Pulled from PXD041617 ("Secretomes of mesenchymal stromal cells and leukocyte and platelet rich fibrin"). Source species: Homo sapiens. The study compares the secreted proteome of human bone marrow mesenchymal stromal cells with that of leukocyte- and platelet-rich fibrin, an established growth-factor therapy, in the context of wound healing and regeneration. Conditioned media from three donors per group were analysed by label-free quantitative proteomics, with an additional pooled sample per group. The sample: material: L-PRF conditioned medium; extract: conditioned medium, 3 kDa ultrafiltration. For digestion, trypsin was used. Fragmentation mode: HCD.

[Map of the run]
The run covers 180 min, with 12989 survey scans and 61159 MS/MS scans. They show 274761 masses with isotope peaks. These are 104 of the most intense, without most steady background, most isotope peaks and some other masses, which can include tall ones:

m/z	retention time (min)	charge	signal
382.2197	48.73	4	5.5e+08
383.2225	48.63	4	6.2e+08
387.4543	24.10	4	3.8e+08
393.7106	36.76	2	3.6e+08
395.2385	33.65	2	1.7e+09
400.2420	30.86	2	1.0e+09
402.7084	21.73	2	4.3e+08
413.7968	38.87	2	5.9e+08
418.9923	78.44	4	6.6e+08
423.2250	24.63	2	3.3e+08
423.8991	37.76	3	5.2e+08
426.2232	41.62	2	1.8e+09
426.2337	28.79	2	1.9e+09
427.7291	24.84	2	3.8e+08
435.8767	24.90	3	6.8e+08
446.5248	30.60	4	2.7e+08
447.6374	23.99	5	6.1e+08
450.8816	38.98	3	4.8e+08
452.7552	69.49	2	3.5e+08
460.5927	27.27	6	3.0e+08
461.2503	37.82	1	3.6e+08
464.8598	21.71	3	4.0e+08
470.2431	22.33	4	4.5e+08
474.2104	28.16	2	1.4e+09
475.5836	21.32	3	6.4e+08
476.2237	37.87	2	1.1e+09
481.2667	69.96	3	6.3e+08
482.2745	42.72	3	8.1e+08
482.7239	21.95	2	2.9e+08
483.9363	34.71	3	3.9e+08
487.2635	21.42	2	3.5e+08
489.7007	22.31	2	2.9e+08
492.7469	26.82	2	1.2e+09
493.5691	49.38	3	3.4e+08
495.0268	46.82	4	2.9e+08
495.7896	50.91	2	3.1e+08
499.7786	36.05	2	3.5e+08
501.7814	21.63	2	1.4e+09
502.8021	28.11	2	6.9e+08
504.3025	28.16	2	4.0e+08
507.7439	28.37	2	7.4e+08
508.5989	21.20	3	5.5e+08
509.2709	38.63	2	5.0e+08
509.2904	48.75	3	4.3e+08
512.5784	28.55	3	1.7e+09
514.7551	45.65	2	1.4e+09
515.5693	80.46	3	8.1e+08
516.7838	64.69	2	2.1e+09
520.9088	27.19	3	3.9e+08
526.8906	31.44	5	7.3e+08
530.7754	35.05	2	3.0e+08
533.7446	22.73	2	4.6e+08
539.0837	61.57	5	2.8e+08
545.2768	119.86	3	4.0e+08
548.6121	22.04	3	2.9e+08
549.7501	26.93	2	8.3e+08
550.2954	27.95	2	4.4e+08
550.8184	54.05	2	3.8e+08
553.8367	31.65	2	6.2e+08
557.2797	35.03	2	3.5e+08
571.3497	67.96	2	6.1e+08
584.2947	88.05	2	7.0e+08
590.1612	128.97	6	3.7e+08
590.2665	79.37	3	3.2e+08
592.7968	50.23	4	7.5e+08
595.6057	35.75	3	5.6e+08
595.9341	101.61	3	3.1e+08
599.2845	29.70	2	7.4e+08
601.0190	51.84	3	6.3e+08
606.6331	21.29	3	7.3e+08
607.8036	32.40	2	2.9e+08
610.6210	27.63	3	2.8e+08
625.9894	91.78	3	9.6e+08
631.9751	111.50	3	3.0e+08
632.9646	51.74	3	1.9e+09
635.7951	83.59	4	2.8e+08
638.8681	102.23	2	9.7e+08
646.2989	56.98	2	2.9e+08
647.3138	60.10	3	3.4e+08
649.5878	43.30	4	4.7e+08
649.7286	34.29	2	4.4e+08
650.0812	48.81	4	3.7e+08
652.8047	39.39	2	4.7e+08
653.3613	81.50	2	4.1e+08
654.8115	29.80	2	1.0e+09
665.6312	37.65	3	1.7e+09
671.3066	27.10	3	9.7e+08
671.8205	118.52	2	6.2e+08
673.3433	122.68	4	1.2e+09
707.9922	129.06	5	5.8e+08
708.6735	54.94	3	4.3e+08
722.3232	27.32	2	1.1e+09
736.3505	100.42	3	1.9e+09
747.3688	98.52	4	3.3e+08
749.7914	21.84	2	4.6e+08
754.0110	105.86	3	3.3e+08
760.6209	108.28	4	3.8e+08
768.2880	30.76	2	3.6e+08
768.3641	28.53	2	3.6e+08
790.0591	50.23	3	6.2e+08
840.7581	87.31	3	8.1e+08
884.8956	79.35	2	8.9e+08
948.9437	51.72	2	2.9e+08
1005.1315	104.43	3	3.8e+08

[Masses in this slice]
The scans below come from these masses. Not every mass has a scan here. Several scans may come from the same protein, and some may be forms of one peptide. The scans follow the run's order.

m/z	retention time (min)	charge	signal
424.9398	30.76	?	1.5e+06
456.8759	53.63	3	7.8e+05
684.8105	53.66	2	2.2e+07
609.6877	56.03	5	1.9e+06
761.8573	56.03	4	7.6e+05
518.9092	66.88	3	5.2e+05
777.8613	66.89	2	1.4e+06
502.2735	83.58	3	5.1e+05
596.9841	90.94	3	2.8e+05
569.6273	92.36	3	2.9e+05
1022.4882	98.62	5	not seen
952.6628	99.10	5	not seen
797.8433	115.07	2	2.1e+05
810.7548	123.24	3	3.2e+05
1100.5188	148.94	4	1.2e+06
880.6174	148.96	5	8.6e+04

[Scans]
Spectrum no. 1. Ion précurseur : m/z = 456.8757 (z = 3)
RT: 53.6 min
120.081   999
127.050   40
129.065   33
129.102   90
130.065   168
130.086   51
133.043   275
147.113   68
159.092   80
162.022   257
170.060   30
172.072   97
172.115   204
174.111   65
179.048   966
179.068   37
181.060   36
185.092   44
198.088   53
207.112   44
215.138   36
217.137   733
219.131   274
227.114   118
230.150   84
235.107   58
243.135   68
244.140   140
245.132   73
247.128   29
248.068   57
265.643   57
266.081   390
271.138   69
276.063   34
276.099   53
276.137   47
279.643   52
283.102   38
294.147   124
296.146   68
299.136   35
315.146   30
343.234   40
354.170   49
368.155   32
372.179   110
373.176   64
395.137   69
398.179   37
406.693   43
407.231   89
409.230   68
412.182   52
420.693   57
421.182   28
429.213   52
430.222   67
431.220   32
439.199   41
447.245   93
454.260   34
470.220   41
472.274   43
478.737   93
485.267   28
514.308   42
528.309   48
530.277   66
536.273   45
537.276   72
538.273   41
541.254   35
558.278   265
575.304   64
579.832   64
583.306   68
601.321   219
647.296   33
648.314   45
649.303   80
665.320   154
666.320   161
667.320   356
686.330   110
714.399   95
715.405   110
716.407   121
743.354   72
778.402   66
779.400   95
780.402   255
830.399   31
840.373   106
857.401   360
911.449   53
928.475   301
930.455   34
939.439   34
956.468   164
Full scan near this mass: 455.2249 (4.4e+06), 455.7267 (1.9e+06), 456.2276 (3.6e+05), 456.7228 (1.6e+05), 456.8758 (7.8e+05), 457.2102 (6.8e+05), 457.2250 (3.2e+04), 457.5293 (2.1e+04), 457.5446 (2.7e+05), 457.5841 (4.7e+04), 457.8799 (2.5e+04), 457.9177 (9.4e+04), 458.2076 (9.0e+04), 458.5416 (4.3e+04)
Proposed sequence: SRWQQGNVFSC(+57.02)
Confidence: almost certain, 99%
Lower-ranked matches: nothing close
From: Immunoglobulin gamma-1 heavy chain (P0DOX5) (or a close relative)
Peak assignments:
* 120.08 = immonium F
* 133.04 = immonium C(cam)
* 159.09 = immonium W
* 179.05 = y1
* 227.11 = b2-17
* 244.14 = b2
* 248.07 = y2-18
* 266.08 = y2
* 271.14 = int. GNV
* 279.64 = b4^2
* 372.18 = b6^2
* 395.14 = y3-18
* 420.69 = b7-17^2
* 430.22 = b3
* 470.22 = b8-17^2
* 478.74 = b8^2
* 541.25 = b4-17
* 558.28 = b4
* 686.33 = b5
* 743.35 = b6
* 840.37 = b7-17
* 857.40 = b7
* 928.48 = a8
* 939.44 = b8-17
* 956.47 = b8

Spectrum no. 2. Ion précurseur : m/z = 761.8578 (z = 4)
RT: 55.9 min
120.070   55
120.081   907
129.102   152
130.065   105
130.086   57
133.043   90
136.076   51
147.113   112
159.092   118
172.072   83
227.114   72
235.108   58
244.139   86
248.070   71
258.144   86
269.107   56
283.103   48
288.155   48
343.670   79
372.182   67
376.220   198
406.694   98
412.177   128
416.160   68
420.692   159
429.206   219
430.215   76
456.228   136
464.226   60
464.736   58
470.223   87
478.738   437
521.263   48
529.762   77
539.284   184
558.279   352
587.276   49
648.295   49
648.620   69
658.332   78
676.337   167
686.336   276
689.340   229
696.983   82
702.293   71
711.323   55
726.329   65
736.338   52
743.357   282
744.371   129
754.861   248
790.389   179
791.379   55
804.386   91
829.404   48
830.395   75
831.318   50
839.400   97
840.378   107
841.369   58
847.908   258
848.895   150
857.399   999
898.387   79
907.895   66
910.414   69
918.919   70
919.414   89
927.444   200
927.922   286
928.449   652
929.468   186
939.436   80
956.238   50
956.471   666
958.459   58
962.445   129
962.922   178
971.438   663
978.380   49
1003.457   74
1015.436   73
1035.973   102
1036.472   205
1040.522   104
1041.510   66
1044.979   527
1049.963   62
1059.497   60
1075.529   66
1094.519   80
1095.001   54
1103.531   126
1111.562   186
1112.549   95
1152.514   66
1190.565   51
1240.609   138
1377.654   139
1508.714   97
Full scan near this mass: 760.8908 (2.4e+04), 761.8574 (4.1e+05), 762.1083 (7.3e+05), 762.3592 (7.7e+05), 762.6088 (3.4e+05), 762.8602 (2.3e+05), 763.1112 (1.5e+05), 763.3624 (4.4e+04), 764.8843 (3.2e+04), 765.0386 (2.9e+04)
Relative to scan 1, this peptide measures about 1675.80 Da heavier. Recurring here: that scan's b3, b4, b5, b6, b6^2, b7, b8 and b8^2.
Proposed sequence: SRWQQGNVFSC(+57.02)SVMHEALHNHYTQK
Confidence: almost certain, 99%
Lower-ranked matches: nothing close
From: Immunoglobulin gamma-1 heavy chain (P0DOX5) (or a close relative)
Peak assignments:
* 120.08 = immonium F
* 129.10 = y1-18
* 130.09 = y1-17
* 133.04 = immonium C(cam)
* 136.08 = immonium Y
* 147.11 = y1
* 159.09 = immonium W
* 172.07 = int. GN
* 227.11 = b2-17
* 235.11 = int. FS
* 244.14 = b2
* 248.07 = int. SC(+57.02)
* 258.14 = y2-17
* 269.11 = int. MH
* 343.67 = b5^2
* 372.18 = b6^2
* 376.22 = y3
* 420.69 = b7-17^2
* 429.21 = b7^2
* 430.22 = b3
* 464.23 = y7^2
* 470.22 = b8-17^2
* 478.74 = b8^2
* 521.26 = y4-18
* 539.28 = y4
* 558.28 = b4
* 587.28 = b10-17^2
* 658.33 = y5-18
* 676.34 = y5
* 686.34 = b5
* 689.34 = y11^2
* 696.98 = y17^3
* 726.33 = b6-17
* 743.36 = b6
* 754.86 = y12^2
* 790.39 = y6
* 804.39 = y13^2
* 829.40 = a7
* 839.40 = b7-18
* 840.38 = b7-17
* 847.91 = y14^2
* 857.40 = b7
* 910.41 = y7-17
* 918.92 = y15-18^2
* 919.41 = y15-17^2
* 927.44 = y7
* 927.92 = y15^2
* 939.44 = b8-17
* 956.47 = b8
* 962.45 = y16-18^2
* 962.92 = y16-17^2
* 971.44 = y16^2
* 1035.97 = y17-18^2
* 1036.47 = y17-17^2
* 1040.52 = y8
* 1044.98 = y17^2
* 1059.50 = b18^2
* 1094.52 = y18^2
* 1103.53 = b9
* 1111.56 = y9
* 1190.57 = b10
* 1240.61 = y10
* 1377.65 = y11
* 1508.71 = y12

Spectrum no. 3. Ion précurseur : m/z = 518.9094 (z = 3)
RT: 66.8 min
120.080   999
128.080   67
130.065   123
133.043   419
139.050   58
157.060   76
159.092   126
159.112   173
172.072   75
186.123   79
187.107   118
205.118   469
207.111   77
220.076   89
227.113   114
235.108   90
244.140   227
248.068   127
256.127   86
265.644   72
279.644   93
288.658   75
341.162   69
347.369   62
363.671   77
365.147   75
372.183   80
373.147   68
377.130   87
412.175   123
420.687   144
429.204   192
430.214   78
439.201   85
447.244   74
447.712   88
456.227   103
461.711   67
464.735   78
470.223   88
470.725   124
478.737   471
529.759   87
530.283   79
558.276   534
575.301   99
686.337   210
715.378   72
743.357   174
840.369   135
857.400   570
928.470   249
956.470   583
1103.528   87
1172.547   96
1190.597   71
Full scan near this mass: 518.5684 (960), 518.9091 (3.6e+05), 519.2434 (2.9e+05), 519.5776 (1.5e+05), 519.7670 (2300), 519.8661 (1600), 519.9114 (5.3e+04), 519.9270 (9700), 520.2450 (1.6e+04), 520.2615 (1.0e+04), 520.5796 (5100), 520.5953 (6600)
Against scan 1, this peptide measures about 186.10 Da heavier. The peaks in common include that scan's b4, b4^2, b5, b6, b6^2, b7, b8 and b8^2. Shifted by that mass: scan 1's y1 to 365.15 (y3 here).
Proposed sequence: SRWQQGNVFSC(+57.02)SV
Confidence: almost certain, 99%
Lower-ranked matches: nothing close
From: Immunoglobulin gamma-1 heavy chain (P0DOX5) (or a close relative)
Peak assignments:
* 120.08 = immonium F
* 133.04 = immonium C(cam)
* 159.09 = immonium W
* 172.07 = int. GN
* 187.11 = y2-18
* 205.12 = y2
* 207.11 = int. FS-28
* 220.08 = int. SC(+57.02)-28
* 227.11 = b2-17
* 235.11 = int. FS
* 244.14 = b2
* 248.07 = int. SC(+57.02)
* 279.64 = b4^2
* 363.67 = b6-17^2
* 365.15 = y3
* 372.18 = b6^2
* 420.69 = b7-17^2
* 429.20 = b7^2
* 430.21 = b3
* 470.22 = b8-17^2
* 478.74 = b8^2
* 530.28 = a4
* 558.28 = b4
* 686.34 = b5
* 743.36 = b6
* 840.37 = b7-17
* 857.40 = b7
* 928.47 = a8
* 956.47 = b8
* 1103.53 = b9
* 1172.55 = b10-18

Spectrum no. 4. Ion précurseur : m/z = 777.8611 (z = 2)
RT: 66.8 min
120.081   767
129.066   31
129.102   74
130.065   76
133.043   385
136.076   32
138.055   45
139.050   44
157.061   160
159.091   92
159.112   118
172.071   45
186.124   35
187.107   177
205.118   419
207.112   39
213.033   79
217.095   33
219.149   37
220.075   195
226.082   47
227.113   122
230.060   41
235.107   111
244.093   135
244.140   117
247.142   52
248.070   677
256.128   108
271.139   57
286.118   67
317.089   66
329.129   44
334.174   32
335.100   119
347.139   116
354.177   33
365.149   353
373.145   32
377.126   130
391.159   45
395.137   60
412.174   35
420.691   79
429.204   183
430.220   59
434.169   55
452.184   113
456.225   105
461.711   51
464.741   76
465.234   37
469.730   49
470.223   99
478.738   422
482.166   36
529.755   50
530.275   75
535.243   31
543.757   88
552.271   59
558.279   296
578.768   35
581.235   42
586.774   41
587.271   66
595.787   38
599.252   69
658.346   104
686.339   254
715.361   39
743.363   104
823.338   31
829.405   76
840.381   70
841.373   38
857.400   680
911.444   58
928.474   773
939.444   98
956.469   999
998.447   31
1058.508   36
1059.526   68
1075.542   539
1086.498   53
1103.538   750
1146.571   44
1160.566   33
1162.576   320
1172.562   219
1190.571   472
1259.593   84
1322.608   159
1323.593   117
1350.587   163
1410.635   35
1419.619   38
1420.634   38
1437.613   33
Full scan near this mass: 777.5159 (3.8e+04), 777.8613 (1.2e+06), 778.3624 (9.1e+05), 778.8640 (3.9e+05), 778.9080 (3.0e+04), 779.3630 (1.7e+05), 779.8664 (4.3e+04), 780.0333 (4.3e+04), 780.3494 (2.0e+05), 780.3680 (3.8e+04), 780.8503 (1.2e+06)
The same neutral mass as scan 3, at another charge and at about the same time. Shared peaks include scan 3's b6, b7, b7^2, b8, b8^2, b9, y2 and y3.
Proposed sequence: SRWQQGNVFSC(+57.02)SV
Confidence: almost certain, 99%
Lower-ranked matches: nothing close
From: Immunoglobulin gamma-1 heavy chain (P0DOX5) (or a close relative)
Peak assignments:
* 120.08 = immonium F
* 133.04 = immonium C(cam)
* 159.09 = immonium W
* 172.07 = int. GN
* 187.11 = y2-18
* 205.12 = y2
* 207.11 = int. FS-28
* 217.10 = int. FS-18
* 219.15 = int. VF-28
* 220.08 = int. SC(+57.02)-28
* 227.11 = b2-17
* 230.06 = int. SC(+57.02)-18
* 235.11 = int. FS
* 244.14 = b2
* 247.14 = int. VF
* 248.07 = int. SC(+57.02)
* 271.14 = int. GNV
* 317.09 = int. SC(+57.02)S-18
* 334.17 = int. VFS
* 335.10 = int. SC(+57.02)S
* 347.14 = y3-18
* 365.15 = y3
* 377.13 = int. FSC(+57.02)-18
* 395.14 = int. FSC(+57.02)
* 420.69 = b7-17^2
* 429.20 = b7^2
* 430.22 = b3
* 434.17 = y4-18
* 452.18 = y4
* 469.73 = b8-18^2
* 470.22 = b8-17^2
* 478.74 = b8^2
* 543.76 = b9-17^2
* 552.27 = b9^2
* 558.28 = b4
* 581.24 = y5-18
* 587.27 = b10-17^2
* 595.79 = b10^2
* 599.25 = y5
* 658.35 = a5
* 686.34 = b5
* 715.36 = a6
* 743.36 = b6
* 829.41 = a7
* 840.38 = b7-17
* 857.40 = b7
* 928.47 = a8
* 939.44 = b8-17
* 956.47 = b8
* 1075.54 = a9
* 1103.54 = b9
* 1162.58 = a10
* 1172.56 = b10-18
* 1190.57 = b10
* 1419.62 = b12-18
* 1420.63 = b12-18 13C

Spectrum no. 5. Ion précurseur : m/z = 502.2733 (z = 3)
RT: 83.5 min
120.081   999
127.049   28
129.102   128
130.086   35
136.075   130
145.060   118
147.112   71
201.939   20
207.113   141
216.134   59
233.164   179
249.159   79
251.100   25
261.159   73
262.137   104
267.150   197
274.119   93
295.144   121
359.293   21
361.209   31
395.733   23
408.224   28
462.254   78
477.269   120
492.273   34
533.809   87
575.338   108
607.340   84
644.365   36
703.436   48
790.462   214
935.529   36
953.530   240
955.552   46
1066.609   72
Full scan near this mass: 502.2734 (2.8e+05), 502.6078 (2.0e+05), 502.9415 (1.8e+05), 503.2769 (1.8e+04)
Proposed sequence: GSFFLYSKLTVDK
Confidence: almost certain, 99%
Lower-ranked matches: nothing close
From: Immunoglobulin gamma-1 heavy chain (P0DOX5) (or a close relative)
Peak assignments:
* 120.08 = immonium F
* 127.05 = b2-18
* 129.10 = y1-18
* 130.09 = y1-17
* 136.08 = immonium Y
* 145.06 = b2
* 147.11 = y1
* 216.13 = int. SK
* 233.16 = int. FL-28
* 251.10 = int. YS
* 261.16 = int. FL
* 262.14 = y2
* 267.15 = int. FF-28
* 274.12 = b3-18
* 295.14 = int. FF
* 361.21 = y3
* 395.73 = y7^2
* 408.22 = int. FFL
* 462.25 = y4
* 477.27 = y8^2
* 533.81 = y9^2
* 575.34 = y5
* 607.34 = y10^2
* 703.44 = y6
* 790.46 = y7
* 935.53 = y8-18
* 953.53 = y8
* 1066.61 = y9

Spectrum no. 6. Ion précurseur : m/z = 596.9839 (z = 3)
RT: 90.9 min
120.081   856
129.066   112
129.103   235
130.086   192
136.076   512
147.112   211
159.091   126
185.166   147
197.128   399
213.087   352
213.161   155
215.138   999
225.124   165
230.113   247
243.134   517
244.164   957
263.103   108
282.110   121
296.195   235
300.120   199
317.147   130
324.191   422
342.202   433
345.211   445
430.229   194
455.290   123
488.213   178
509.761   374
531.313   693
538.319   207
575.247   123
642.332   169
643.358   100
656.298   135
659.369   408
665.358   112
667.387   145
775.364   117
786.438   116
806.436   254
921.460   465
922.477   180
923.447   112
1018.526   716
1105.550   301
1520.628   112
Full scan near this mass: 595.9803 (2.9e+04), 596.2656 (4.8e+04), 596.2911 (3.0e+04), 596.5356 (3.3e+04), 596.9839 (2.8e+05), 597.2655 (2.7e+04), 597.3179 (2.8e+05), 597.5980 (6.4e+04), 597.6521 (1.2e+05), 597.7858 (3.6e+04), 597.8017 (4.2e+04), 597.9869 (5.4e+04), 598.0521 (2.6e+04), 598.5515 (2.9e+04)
Proposed sequence: EIVLTQSPDFQSVTPK
Confidence: almost certain, 99%
Lower-ranked matches: nothing close
From: Immunoglobulin kappa variable 6D-21 (IGKV6D-21, A0A0A0MT36) (or a close relative)
Peak assignments:
* 120.08 = immonium F
* 129.10 = y1-18
* 130.09 = y1-17
* 147.11 = y1
* 185.17 = int. IV-28
* 213.09 = int. PD
* 213.16 = int. IV
* 215.14 = a2
* 225.12 = b2-18
* 230.11 = int. TQ
* 243.13 = b2
* 244.16 = y2
* 263.10 = int. DF
* 282.11 = int. SPD-18
* 300.12 = int. SPD
* 317.15 = int. TQS
* 324.19 = b3-18
* 342.20 = b3
* 345.21 = y3
* 430.23 = int. LTQS
* 455.29 = b4
* 488.21 = int. PDFQ
* 509.76 = y9^2
* 531.31 = y5
* 538.32 = b5-18
* 575.25 = int. PDFQS
* 659.37 = y6
* 806.44 = y7
* 921.46 = y8
* 1018.53 = y9
* 1105.55 = y10

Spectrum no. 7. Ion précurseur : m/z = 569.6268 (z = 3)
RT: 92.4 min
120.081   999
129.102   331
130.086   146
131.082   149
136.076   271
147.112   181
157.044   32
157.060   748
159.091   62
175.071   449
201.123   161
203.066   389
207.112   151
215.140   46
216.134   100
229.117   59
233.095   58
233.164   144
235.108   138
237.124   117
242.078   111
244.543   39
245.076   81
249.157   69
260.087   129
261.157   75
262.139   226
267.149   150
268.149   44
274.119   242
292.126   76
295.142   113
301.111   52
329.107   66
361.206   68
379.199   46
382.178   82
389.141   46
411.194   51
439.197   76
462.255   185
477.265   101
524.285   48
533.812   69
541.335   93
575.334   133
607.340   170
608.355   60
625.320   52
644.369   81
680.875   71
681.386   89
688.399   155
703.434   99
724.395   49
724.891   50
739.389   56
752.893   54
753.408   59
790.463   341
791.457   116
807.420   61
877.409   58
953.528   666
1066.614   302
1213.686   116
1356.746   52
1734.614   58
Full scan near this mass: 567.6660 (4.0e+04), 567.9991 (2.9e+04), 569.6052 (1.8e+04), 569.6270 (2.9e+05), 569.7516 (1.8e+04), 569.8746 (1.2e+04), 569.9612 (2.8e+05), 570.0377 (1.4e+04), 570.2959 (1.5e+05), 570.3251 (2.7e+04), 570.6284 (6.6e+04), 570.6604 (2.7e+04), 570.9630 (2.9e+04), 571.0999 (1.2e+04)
Compared with scan 5, the neutral mass is about 202.06 Da heavier. Recurring here: that scan's y5, y6, y7, y8, y8^2, y9, y9^2 and y10^2.
Proposed sequence: SDGSFFLYSKLTVDK
Confidence: almost certain, 99%
Lower-ranked matches: nothing close
From: Immunoglobulin gamma-1 heavy chain (P0DOX5) (or a close relative)
Peak assignments:
* 120.08 = immonium F
* 129.10 = y1-18
* 130.09 = y1-17
* 136.08 = immonium Y
* 147.11 = y1
* 175.07 = a2
* 201.12 = int. TV
* 203.07 = b2
* 207.11 = int. SF-28
* 215.14 = int. LT
* 216.13 = int. SK
* 233.16 = int. FL-28
* 235.11 = int. SF
* 242.08 = b3-18
* 260.09 = b3
* 261.16 = int. FL
* 262.14 = y2
* 267.15 = int. FF-28
* 274.12 = int. GSF-18
* 292.13 = int. GSF
* 295.14 = int. FF
* 329.11 = b4-18
* 361.21 = y3
* 379.20 = int. YSK
* 382.18 = int. SFF
* 439.20 = int. GSFF
* 462.26 = y4
* 477.27 = y8^2
* 533.81 = y9^2
* 575.33 = y5
* 607.34 = y10^2
* 680.88 = y11^2
* 703.43 = y6
* 724.40 = y12^2
* 724.89 = y12^2 13C
* 752.89 = y13^2
* 790.46 = y7
* 953.53 = y8
* 1066.61 = y9
* 1213.69 = y10

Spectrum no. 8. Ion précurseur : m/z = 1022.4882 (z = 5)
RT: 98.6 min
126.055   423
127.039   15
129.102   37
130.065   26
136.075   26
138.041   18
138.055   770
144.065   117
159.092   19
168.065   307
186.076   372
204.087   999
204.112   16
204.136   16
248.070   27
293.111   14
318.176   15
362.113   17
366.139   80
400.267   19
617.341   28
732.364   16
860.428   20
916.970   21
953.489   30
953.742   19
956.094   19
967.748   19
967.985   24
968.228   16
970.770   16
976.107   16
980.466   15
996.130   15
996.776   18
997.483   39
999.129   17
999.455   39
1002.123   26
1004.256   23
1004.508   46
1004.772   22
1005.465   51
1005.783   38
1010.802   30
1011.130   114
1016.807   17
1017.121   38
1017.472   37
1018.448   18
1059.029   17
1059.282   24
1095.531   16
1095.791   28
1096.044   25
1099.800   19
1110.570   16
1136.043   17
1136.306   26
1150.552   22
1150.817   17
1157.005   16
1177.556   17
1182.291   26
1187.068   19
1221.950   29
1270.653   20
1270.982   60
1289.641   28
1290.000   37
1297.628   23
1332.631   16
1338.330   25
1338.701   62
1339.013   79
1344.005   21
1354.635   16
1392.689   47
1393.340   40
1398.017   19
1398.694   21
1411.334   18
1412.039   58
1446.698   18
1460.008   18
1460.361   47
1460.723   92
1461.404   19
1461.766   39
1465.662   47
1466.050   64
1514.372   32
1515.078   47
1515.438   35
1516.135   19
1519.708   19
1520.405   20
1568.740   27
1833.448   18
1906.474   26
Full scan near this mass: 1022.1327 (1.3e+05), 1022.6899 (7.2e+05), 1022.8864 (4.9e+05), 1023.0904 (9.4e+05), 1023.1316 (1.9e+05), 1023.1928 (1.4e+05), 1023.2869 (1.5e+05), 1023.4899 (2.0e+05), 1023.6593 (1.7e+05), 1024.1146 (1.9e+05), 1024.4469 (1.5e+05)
Proposed sequence: TKPREEQYN(+1647.61)STYRVVSVLTVLHQDWLNGK
Confidence: highly likely, 90%
Lower-ranked matches: nothing close
From: Immunoglobulin gamma-1 heavy chain (P0DOX5) (or a close relative)
Peak assignments:
* 129.10 = y1-18
* 136.08 = immonium Y
* 138.06 = HexNAc fragment oxonium
* 144.07 = HexNAc fragment oxonium
* 159.09 = immonium W
* 168.07 = HexNAc-2H2O oxonium
* 186.08 = HexNAc-H2O oxonium
* 204.09 = HexNAc oxonium
* 204.14 = y2
* 318.18 = y3
* 366.14 = HexHexNAc oxonium
* 617.34 = y5
* 732.36 = y6
* 860.43 = y7
* 980.47 = y8-17
* 997.48 = y8
* 1110.57 = y9
* 1221.95 = Y1^3
* 1270.65 = Y1+Fuc^3
* 1270.98 = Y1+Fuc^3 13C
* 1289.64 = Y2^3
* 1338.33 = Y2+Fuc^3

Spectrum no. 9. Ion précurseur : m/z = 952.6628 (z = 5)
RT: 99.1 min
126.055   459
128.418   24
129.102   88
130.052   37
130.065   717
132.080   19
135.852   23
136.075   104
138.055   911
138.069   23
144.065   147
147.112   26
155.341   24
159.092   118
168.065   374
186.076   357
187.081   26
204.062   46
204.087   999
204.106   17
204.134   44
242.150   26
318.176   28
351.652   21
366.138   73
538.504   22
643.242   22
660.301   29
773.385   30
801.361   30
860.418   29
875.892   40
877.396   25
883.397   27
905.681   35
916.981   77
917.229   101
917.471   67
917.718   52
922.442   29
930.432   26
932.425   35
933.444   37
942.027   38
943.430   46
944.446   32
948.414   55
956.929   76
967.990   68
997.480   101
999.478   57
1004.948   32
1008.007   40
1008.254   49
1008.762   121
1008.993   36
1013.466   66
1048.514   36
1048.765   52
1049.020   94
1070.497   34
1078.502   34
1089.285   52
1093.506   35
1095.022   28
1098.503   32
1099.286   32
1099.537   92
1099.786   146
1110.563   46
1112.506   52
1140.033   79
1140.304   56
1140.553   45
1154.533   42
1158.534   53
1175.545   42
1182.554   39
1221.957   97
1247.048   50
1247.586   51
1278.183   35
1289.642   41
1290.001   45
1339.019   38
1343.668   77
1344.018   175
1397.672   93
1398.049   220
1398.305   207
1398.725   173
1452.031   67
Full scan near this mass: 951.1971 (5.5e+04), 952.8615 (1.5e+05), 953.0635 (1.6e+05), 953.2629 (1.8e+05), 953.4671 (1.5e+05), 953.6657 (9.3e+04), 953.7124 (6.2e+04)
Proposed sequence: TKPREEQYN(+1298.48)STYRVVSVLTVLHQDWLNGK
Confidence: highly likely, 90%
Lower-ranked matches: nothing close
From: Immunoglobulin gamma-1 heavy chain (P0DOX5) (or a close relative)
Peak assignments:
* 129.10 = y1-18
* 136.08 = immonium Y
* 138.06 = HexNAc fragment oxonium
* 144.07 = HexNAc fragment oxonium
* 147.11 = y1
* 159.09 = immonium W
* 168.07 = HexNAc-2H2O oxonium
* 186.08 = HexNAc-H2O oxonium
* 187.08 = HexNAc-H2O oxonium 13C
* 204.09 = HexNAc oxonium
* 204.13 = y2
* 318.18 = y3
* 366.14 = HexHexNAc oxonium
* 860.42 = y7
* 997.48 = y8
* 1008.01 = Y3^4
* 1008.25 = Y3^4 13C
* 1048.51 = Y4^4
* 1048.77 = Y4^4 13C
* 1049.02 = Y4^4 13C2
* 1110.56 = y9
* 1221.96 = Y1^3
* 1289.64 = Y2^3
* 1343.67 = Y3^3

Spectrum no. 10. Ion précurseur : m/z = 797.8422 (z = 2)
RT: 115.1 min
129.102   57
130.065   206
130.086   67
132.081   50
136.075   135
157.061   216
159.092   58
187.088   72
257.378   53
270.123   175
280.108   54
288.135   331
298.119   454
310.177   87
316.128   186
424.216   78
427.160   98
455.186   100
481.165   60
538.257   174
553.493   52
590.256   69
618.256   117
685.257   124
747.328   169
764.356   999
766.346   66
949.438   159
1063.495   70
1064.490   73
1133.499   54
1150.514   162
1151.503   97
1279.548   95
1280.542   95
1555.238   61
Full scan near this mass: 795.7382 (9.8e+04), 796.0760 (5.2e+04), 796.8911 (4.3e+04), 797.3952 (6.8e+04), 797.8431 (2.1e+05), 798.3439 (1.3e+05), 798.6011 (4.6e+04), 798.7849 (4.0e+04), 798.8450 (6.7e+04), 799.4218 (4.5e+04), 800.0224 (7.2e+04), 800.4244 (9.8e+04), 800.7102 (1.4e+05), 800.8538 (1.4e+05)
Proposed sequence: EWESNGQPENNYK
Confidence: almost certain, 99%
Lower-ranked matches: nothing close
From: Immunoglobulin gamma-1 heavy chain (P0DOX5) (or a close relative)
Peak assignments:
* 129.10 = y1-18
* 130.09 = y1-17
* 136.08 = immonium Y
* 159.09 = immonium W
* 288.14 = a2
* 298.12 = b2-18
* 310.18 = y2
* 316.13 = b2
* 424.22 = y3
* 427.16 = b3-18
* 455.19 = int. PENN
* 538.26 = y4
* 685.26 = b6-18
* 747.33 = y6-17
* 764.36 = y6
* 949.44 = y8
* 1063.50 = y9
* 1064.49 = y9 13C
* 1133.50 = y10-17
* 1150.51 = y10
* 1279.55 = y11
* 1280.54 = y11 13C

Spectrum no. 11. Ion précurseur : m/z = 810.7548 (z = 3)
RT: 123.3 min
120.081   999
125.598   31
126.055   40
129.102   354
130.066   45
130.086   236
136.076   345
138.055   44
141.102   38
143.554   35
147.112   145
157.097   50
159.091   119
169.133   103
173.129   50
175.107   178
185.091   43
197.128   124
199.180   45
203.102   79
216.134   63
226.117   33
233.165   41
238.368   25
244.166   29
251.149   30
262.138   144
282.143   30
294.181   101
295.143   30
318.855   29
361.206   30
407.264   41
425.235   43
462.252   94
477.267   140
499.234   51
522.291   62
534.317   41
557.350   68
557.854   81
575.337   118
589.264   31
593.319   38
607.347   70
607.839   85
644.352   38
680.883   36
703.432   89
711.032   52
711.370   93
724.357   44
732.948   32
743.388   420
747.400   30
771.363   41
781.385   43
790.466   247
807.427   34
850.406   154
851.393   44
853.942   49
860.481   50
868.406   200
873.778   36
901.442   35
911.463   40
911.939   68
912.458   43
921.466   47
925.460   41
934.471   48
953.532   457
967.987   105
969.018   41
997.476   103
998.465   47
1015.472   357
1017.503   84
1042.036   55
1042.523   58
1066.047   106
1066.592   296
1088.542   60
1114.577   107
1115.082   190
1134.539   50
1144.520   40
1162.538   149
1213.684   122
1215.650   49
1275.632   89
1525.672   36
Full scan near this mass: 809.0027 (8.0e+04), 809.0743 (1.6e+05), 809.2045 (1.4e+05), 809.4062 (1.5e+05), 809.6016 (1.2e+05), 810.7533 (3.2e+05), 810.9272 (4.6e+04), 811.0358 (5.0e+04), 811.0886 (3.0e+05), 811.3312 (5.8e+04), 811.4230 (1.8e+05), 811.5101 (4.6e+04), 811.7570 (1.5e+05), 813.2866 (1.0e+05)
Relative to scan 7, this peptide measures about 723.38 Da heavier. The peaks in common include scan 7's y5, y6, y7, y8, y8^2, y10, y10^2 and y11^2. Moved by the same mass, divided by the ion's charge: scan 7's y13^2 to 1114.58 (y20^2 here).
Proposed sequence: TTPPVLDSDGSFFLYSKLTVDK
Confidence: almost certain, 99%
Lower-ranked matches: nothing close
From: Immunoglobulin gamma-1 heavy chain (P0DOX5) (or a close relative)
Peak assignments:
* 120.08 = immonium F
* 129.10 = y1-18
* 130.09 = y1-17
* 136.08 = immonium Y
* 147.11 = y1
* 169.13 = int. PV-28
* 175.11 = a2
* 185.09 = b2-18
* 197.13 = int. PV
* 203.10 = b2
* 216.13 = int. SK
* 262.14 = y2
* 282.14 = b3-18
* 294.18 = int. PPV
* 295.14 = int. FF
* 361.21 = y3
* 407.26 = int. PPVL
* 425.24 = int. PVLD
* 462.25 = y4
* 477.27 = y8^2
* 522.29 = int. PPVLD
* 575.34 = y5
* 607.35 = y10^2
* 680.88 = y11^2
* 703.43 = y6
* 711.03 = y19^3
* 711.37 = y19^3 13C
* 743.39 = y20^3
* 790.47 = y7
* 853.94 = y15^2
* 911.46 = y16^2
* 953.53 = y8
* 967.99 = y17^2
* 1066.05 = y19^2
* 1114.58 = y20^2
* 1115.08 = y20^2 13C
* 1213.68 = y10

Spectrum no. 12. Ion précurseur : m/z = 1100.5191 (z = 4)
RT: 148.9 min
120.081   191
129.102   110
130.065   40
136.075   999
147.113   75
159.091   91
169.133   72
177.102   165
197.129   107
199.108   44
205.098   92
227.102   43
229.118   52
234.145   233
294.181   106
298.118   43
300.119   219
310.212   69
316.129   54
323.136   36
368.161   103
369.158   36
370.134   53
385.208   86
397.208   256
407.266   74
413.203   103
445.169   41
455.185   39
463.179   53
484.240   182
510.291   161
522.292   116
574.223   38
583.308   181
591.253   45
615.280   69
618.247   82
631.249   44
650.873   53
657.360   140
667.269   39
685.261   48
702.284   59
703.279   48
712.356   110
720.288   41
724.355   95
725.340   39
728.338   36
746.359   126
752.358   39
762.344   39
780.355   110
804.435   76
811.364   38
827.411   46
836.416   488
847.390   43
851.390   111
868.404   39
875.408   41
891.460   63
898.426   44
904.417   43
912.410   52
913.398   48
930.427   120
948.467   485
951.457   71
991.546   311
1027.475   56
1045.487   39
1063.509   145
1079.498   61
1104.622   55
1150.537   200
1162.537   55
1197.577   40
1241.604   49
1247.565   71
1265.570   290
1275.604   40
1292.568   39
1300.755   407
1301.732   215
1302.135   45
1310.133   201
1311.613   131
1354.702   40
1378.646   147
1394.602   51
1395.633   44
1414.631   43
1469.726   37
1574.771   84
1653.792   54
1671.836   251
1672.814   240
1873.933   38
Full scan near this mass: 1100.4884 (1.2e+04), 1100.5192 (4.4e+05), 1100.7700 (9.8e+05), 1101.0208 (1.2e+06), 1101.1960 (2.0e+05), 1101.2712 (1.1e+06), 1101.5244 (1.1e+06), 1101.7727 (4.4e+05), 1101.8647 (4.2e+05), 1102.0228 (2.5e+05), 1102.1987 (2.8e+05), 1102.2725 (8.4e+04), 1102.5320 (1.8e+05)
Proposed sequence: GFYPSDIAVEWESNGQPENNYKTTPPVLDSDGSFFLYSK
Confidence: almost certain, 99%
Lower-ranked matches: nothing close
From: Immunoglobulin gamma-1 heavy chain (P0DOX5) (or a close relative)
Peak assignments:
* 120.08 = immonium F
* 129.10 = y1-18
* 136.08 = immonium Y
* 147.11 = y1
* 159.09 = immonium W
* 169.13 = int. PV-28
* 177.10 = a2
* 197.13 = int. PV
* 199.11 = y3^2
* 205.10 = b2
* 227.10 = int. PE
* 229.12 = int. DI
* 234.15 = y2
* 294.18 = int. PPV
* 298.12 = int. EW-18
* 300.12 = int. PSD
* 310.21 = int. PVL
* 316.13 = int. EW
* 368.16 = b3
* 397.21 = y3
* 407.27 = int. PPVL
* 413.20 = int. PSDI
* 445.17 = int. EWE
* 455.19 = int. PENN
* 463.18 = int. YPSD
* 484.24 = int. PSDIA
* 510.29 = y4
* 522.29 = int. PPVLD
* 583.31 = int. PSDIAV
* 618.25 = int. PENNY
* 657.36 = y5
* 667.27 = b6
* 752.36 = a7
* 762.34 = b7-18
* 780.36 = b7
* 804.44 = y6
* 827.41 = y15-18^2
* 836.42 = y15^2
* 851.39 = b8
* 891.46 = y7
* 1045.49 = y28^3
* 1063.51 = y9
* 1079.50 = b10
* 1150.54 = y10
* 1247.57 = b11-18
* 1265.57 = b11
* 1310.13 = y23^2
* 1378.65 = y12
* 1574.77 = y14
* 1653.79 = y15-18
* 1671.84 = y15
* 1873.93 = y17

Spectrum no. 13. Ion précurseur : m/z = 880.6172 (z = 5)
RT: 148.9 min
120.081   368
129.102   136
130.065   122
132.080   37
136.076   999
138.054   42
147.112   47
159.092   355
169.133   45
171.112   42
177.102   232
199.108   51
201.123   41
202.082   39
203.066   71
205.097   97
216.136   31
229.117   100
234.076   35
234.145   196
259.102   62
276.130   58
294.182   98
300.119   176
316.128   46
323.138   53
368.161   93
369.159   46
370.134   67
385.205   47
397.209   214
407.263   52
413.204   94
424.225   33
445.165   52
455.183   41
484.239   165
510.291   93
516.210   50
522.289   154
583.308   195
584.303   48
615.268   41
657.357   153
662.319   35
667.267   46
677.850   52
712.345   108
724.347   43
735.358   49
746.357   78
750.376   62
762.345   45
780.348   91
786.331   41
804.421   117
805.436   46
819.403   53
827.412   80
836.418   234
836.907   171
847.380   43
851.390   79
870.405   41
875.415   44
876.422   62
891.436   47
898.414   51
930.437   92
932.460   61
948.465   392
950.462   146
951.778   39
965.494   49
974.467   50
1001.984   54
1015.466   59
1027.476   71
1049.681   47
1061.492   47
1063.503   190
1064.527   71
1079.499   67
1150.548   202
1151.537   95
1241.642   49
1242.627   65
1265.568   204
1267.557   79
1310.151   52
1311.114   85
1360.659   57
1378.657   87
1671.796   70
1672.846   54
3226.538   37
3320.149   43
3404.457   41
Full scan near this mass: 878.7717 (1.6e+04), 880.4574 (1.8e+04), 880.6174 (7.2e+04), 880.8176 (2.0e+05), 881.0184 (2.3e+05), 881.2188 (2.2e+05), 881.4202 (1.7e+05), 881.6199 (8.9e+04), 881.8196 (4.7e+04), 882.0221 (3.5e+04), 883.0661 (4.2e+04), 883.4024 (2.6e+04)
The same neutral mass as scan 12, at another charge and at about the same time. Shared peaks include scan 12's y4, y5, y6, y9, y10, y12, y15^2 and y23^2.
Proposed sequence: GFYPSDIAVEWESNGQPENNYKTTPPVLDSDGSFFLYSK
Confidence: almost certain, 99%
Lower-ranked matches: nothing close
From: Immunoglobulin gamma-1 heavy chain (P0DOX5) (or a close relative)
Peak assignments:
* 120.08 = immonium F
* 129.10 = y1-18
* 136.08 = immonium Y
* 147.11 = y1
* 159.09 = immonium W
* 171.11 = int. AV
* 177.10 = a2
* 199.11 = y3^2
* 201.12 = int. DI-28
* 202.08 = int. SN
* 203.07 = int. SD
* 205.10 = b2
* 216.14 = y2-18
* 229.12 = int. DI
* 234.15 = y2
* 259.10 = int. SNG
* 294.18 = int. PPV
* 300.12 = int. PSD
* 316.13 = int. EW
* 368.16 = b3
* 397.21 = y3
* 407.26 = int. PPVL
* 413.20 = int. PSDI
* 484.24 = int. PSDIA
* 510.29 = y4
* 522.29 = int. PPVLD
* 583.31 = int. PSDIAV
* 657.36 = y5
* 667.27 = b6
* 762.35 = b7-18
* 780.35 = b7
* 804.42 = y6
* 827.41 = y15-18^2
* 836.42 = y15^2
* 851.39 = b8
* 932.46 = b9-18
* 948.47 = y8
* 950.46 = b9
* 1061.49 = b10-18
* 1063.50 = y9
* 1079.50 = b10
* 1150.55 = y10
* 1265.57 = b11
* 1310.15 = y23^2
* 1360.66 = y12-18
* 1378.66 = y12
* 1671.80 = y15

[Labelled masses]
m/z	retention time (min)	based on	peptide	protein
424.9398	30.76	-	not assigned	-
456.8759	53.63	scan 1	SRWQQGNVFSC(+57.02)	Immunoglobulin gamma-1 heavy chain (P0DOX5) (or a close relative)
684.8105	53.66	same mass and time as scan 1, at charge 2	SRWQQGNVFSC(+57.02)	Immunoglobulin gamma-1 heavy chain (P0DOX5) (or a close relative)
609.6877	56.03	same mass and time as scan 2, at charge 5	SRWQQGNVFSC(+57.02)SVMHEALHNHYTQK	Immunoglobulin gamma-1 heavy chain (P0DOX5) (or a close relative)
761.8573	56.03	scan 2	SRWQQGNVFSC(+57.02)SVMHEALHNHYTQK	Immunoglobulin gamma-1 heavy chain (P0DOX5) (or a close relative)
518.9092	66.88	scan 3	SRWQQGNVFSC(+57.02)SV	Immunoglobulin gamma-1 heavy chain (P0DOX5) (or a close relative)
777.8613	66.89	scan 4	SRWQQGNVFSC(+57.02)SV	Immunoglobulin gamma-1 heavy chain (P0DOX5) (or a close relative)
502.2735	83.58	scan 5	GSFFLYSKLTVDK	Immunoglobulin gamma-1 heavy chain (P0DOX5) (or a close relative)
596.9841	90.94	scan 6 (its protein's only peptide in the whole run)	EIVLTQSPDFQSVTPK	IGKV6D-21 (or a close relative) (rests on one peptide)
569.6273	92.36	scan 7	SDGSFFLYSKLTVDK	Immunoglobulin gamma-1 heavy chain (P0DOX5) (or a close relative)
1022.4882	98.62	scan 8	TKPREEQYN(+1647.61)STYRVVSVLTVLHQDWLNGK	Immunoglobulin gamma-1 heavy chain (P0DOX5) (or a close relative)
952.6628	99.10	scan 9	TKPREEQYN(+1298.48)STYRVVSVLTVLHQDWLNGK	Immunoglobulin gamma-1 heavy chain (P0DOX5) (or a close relative)
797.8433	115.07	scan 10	EWESNGQPENNYK	Immunoglobulin gamma-1 heavy chain (P0DOX5) (or a close relative)
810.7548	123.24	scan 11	TTPPVLDSDGSFFLYSKLTVDK	Immunoglobulin gamma-1 heavy chain (P0DOX5) (or a close relative)
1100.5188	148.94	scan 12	GFYPSDIAVEWESNGQPENNYKTTPPVLDSDGSFFLYSK	Immunoglobulin gamma-1 heavy chain (P0DOX5) (or a close relative)
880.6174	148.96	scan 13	GFYPSDIAVEWESNGQPENNYKTTPPVLDSDGSFFLYSK	Immunoglobulin gamma-1 heavy chain (P0DOX5) (or a close relative)

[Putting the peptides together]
- Scans 1, 2, 3, 4, 5, 7, 8, 9, 10, 11, 12 and 13: 9 peptides of Immunoglobulin gamma-1 heavy chain (P0DOX5). These scans cover residues 291-319 and 373-441 of its 449 residues. Each could also come from a close relative.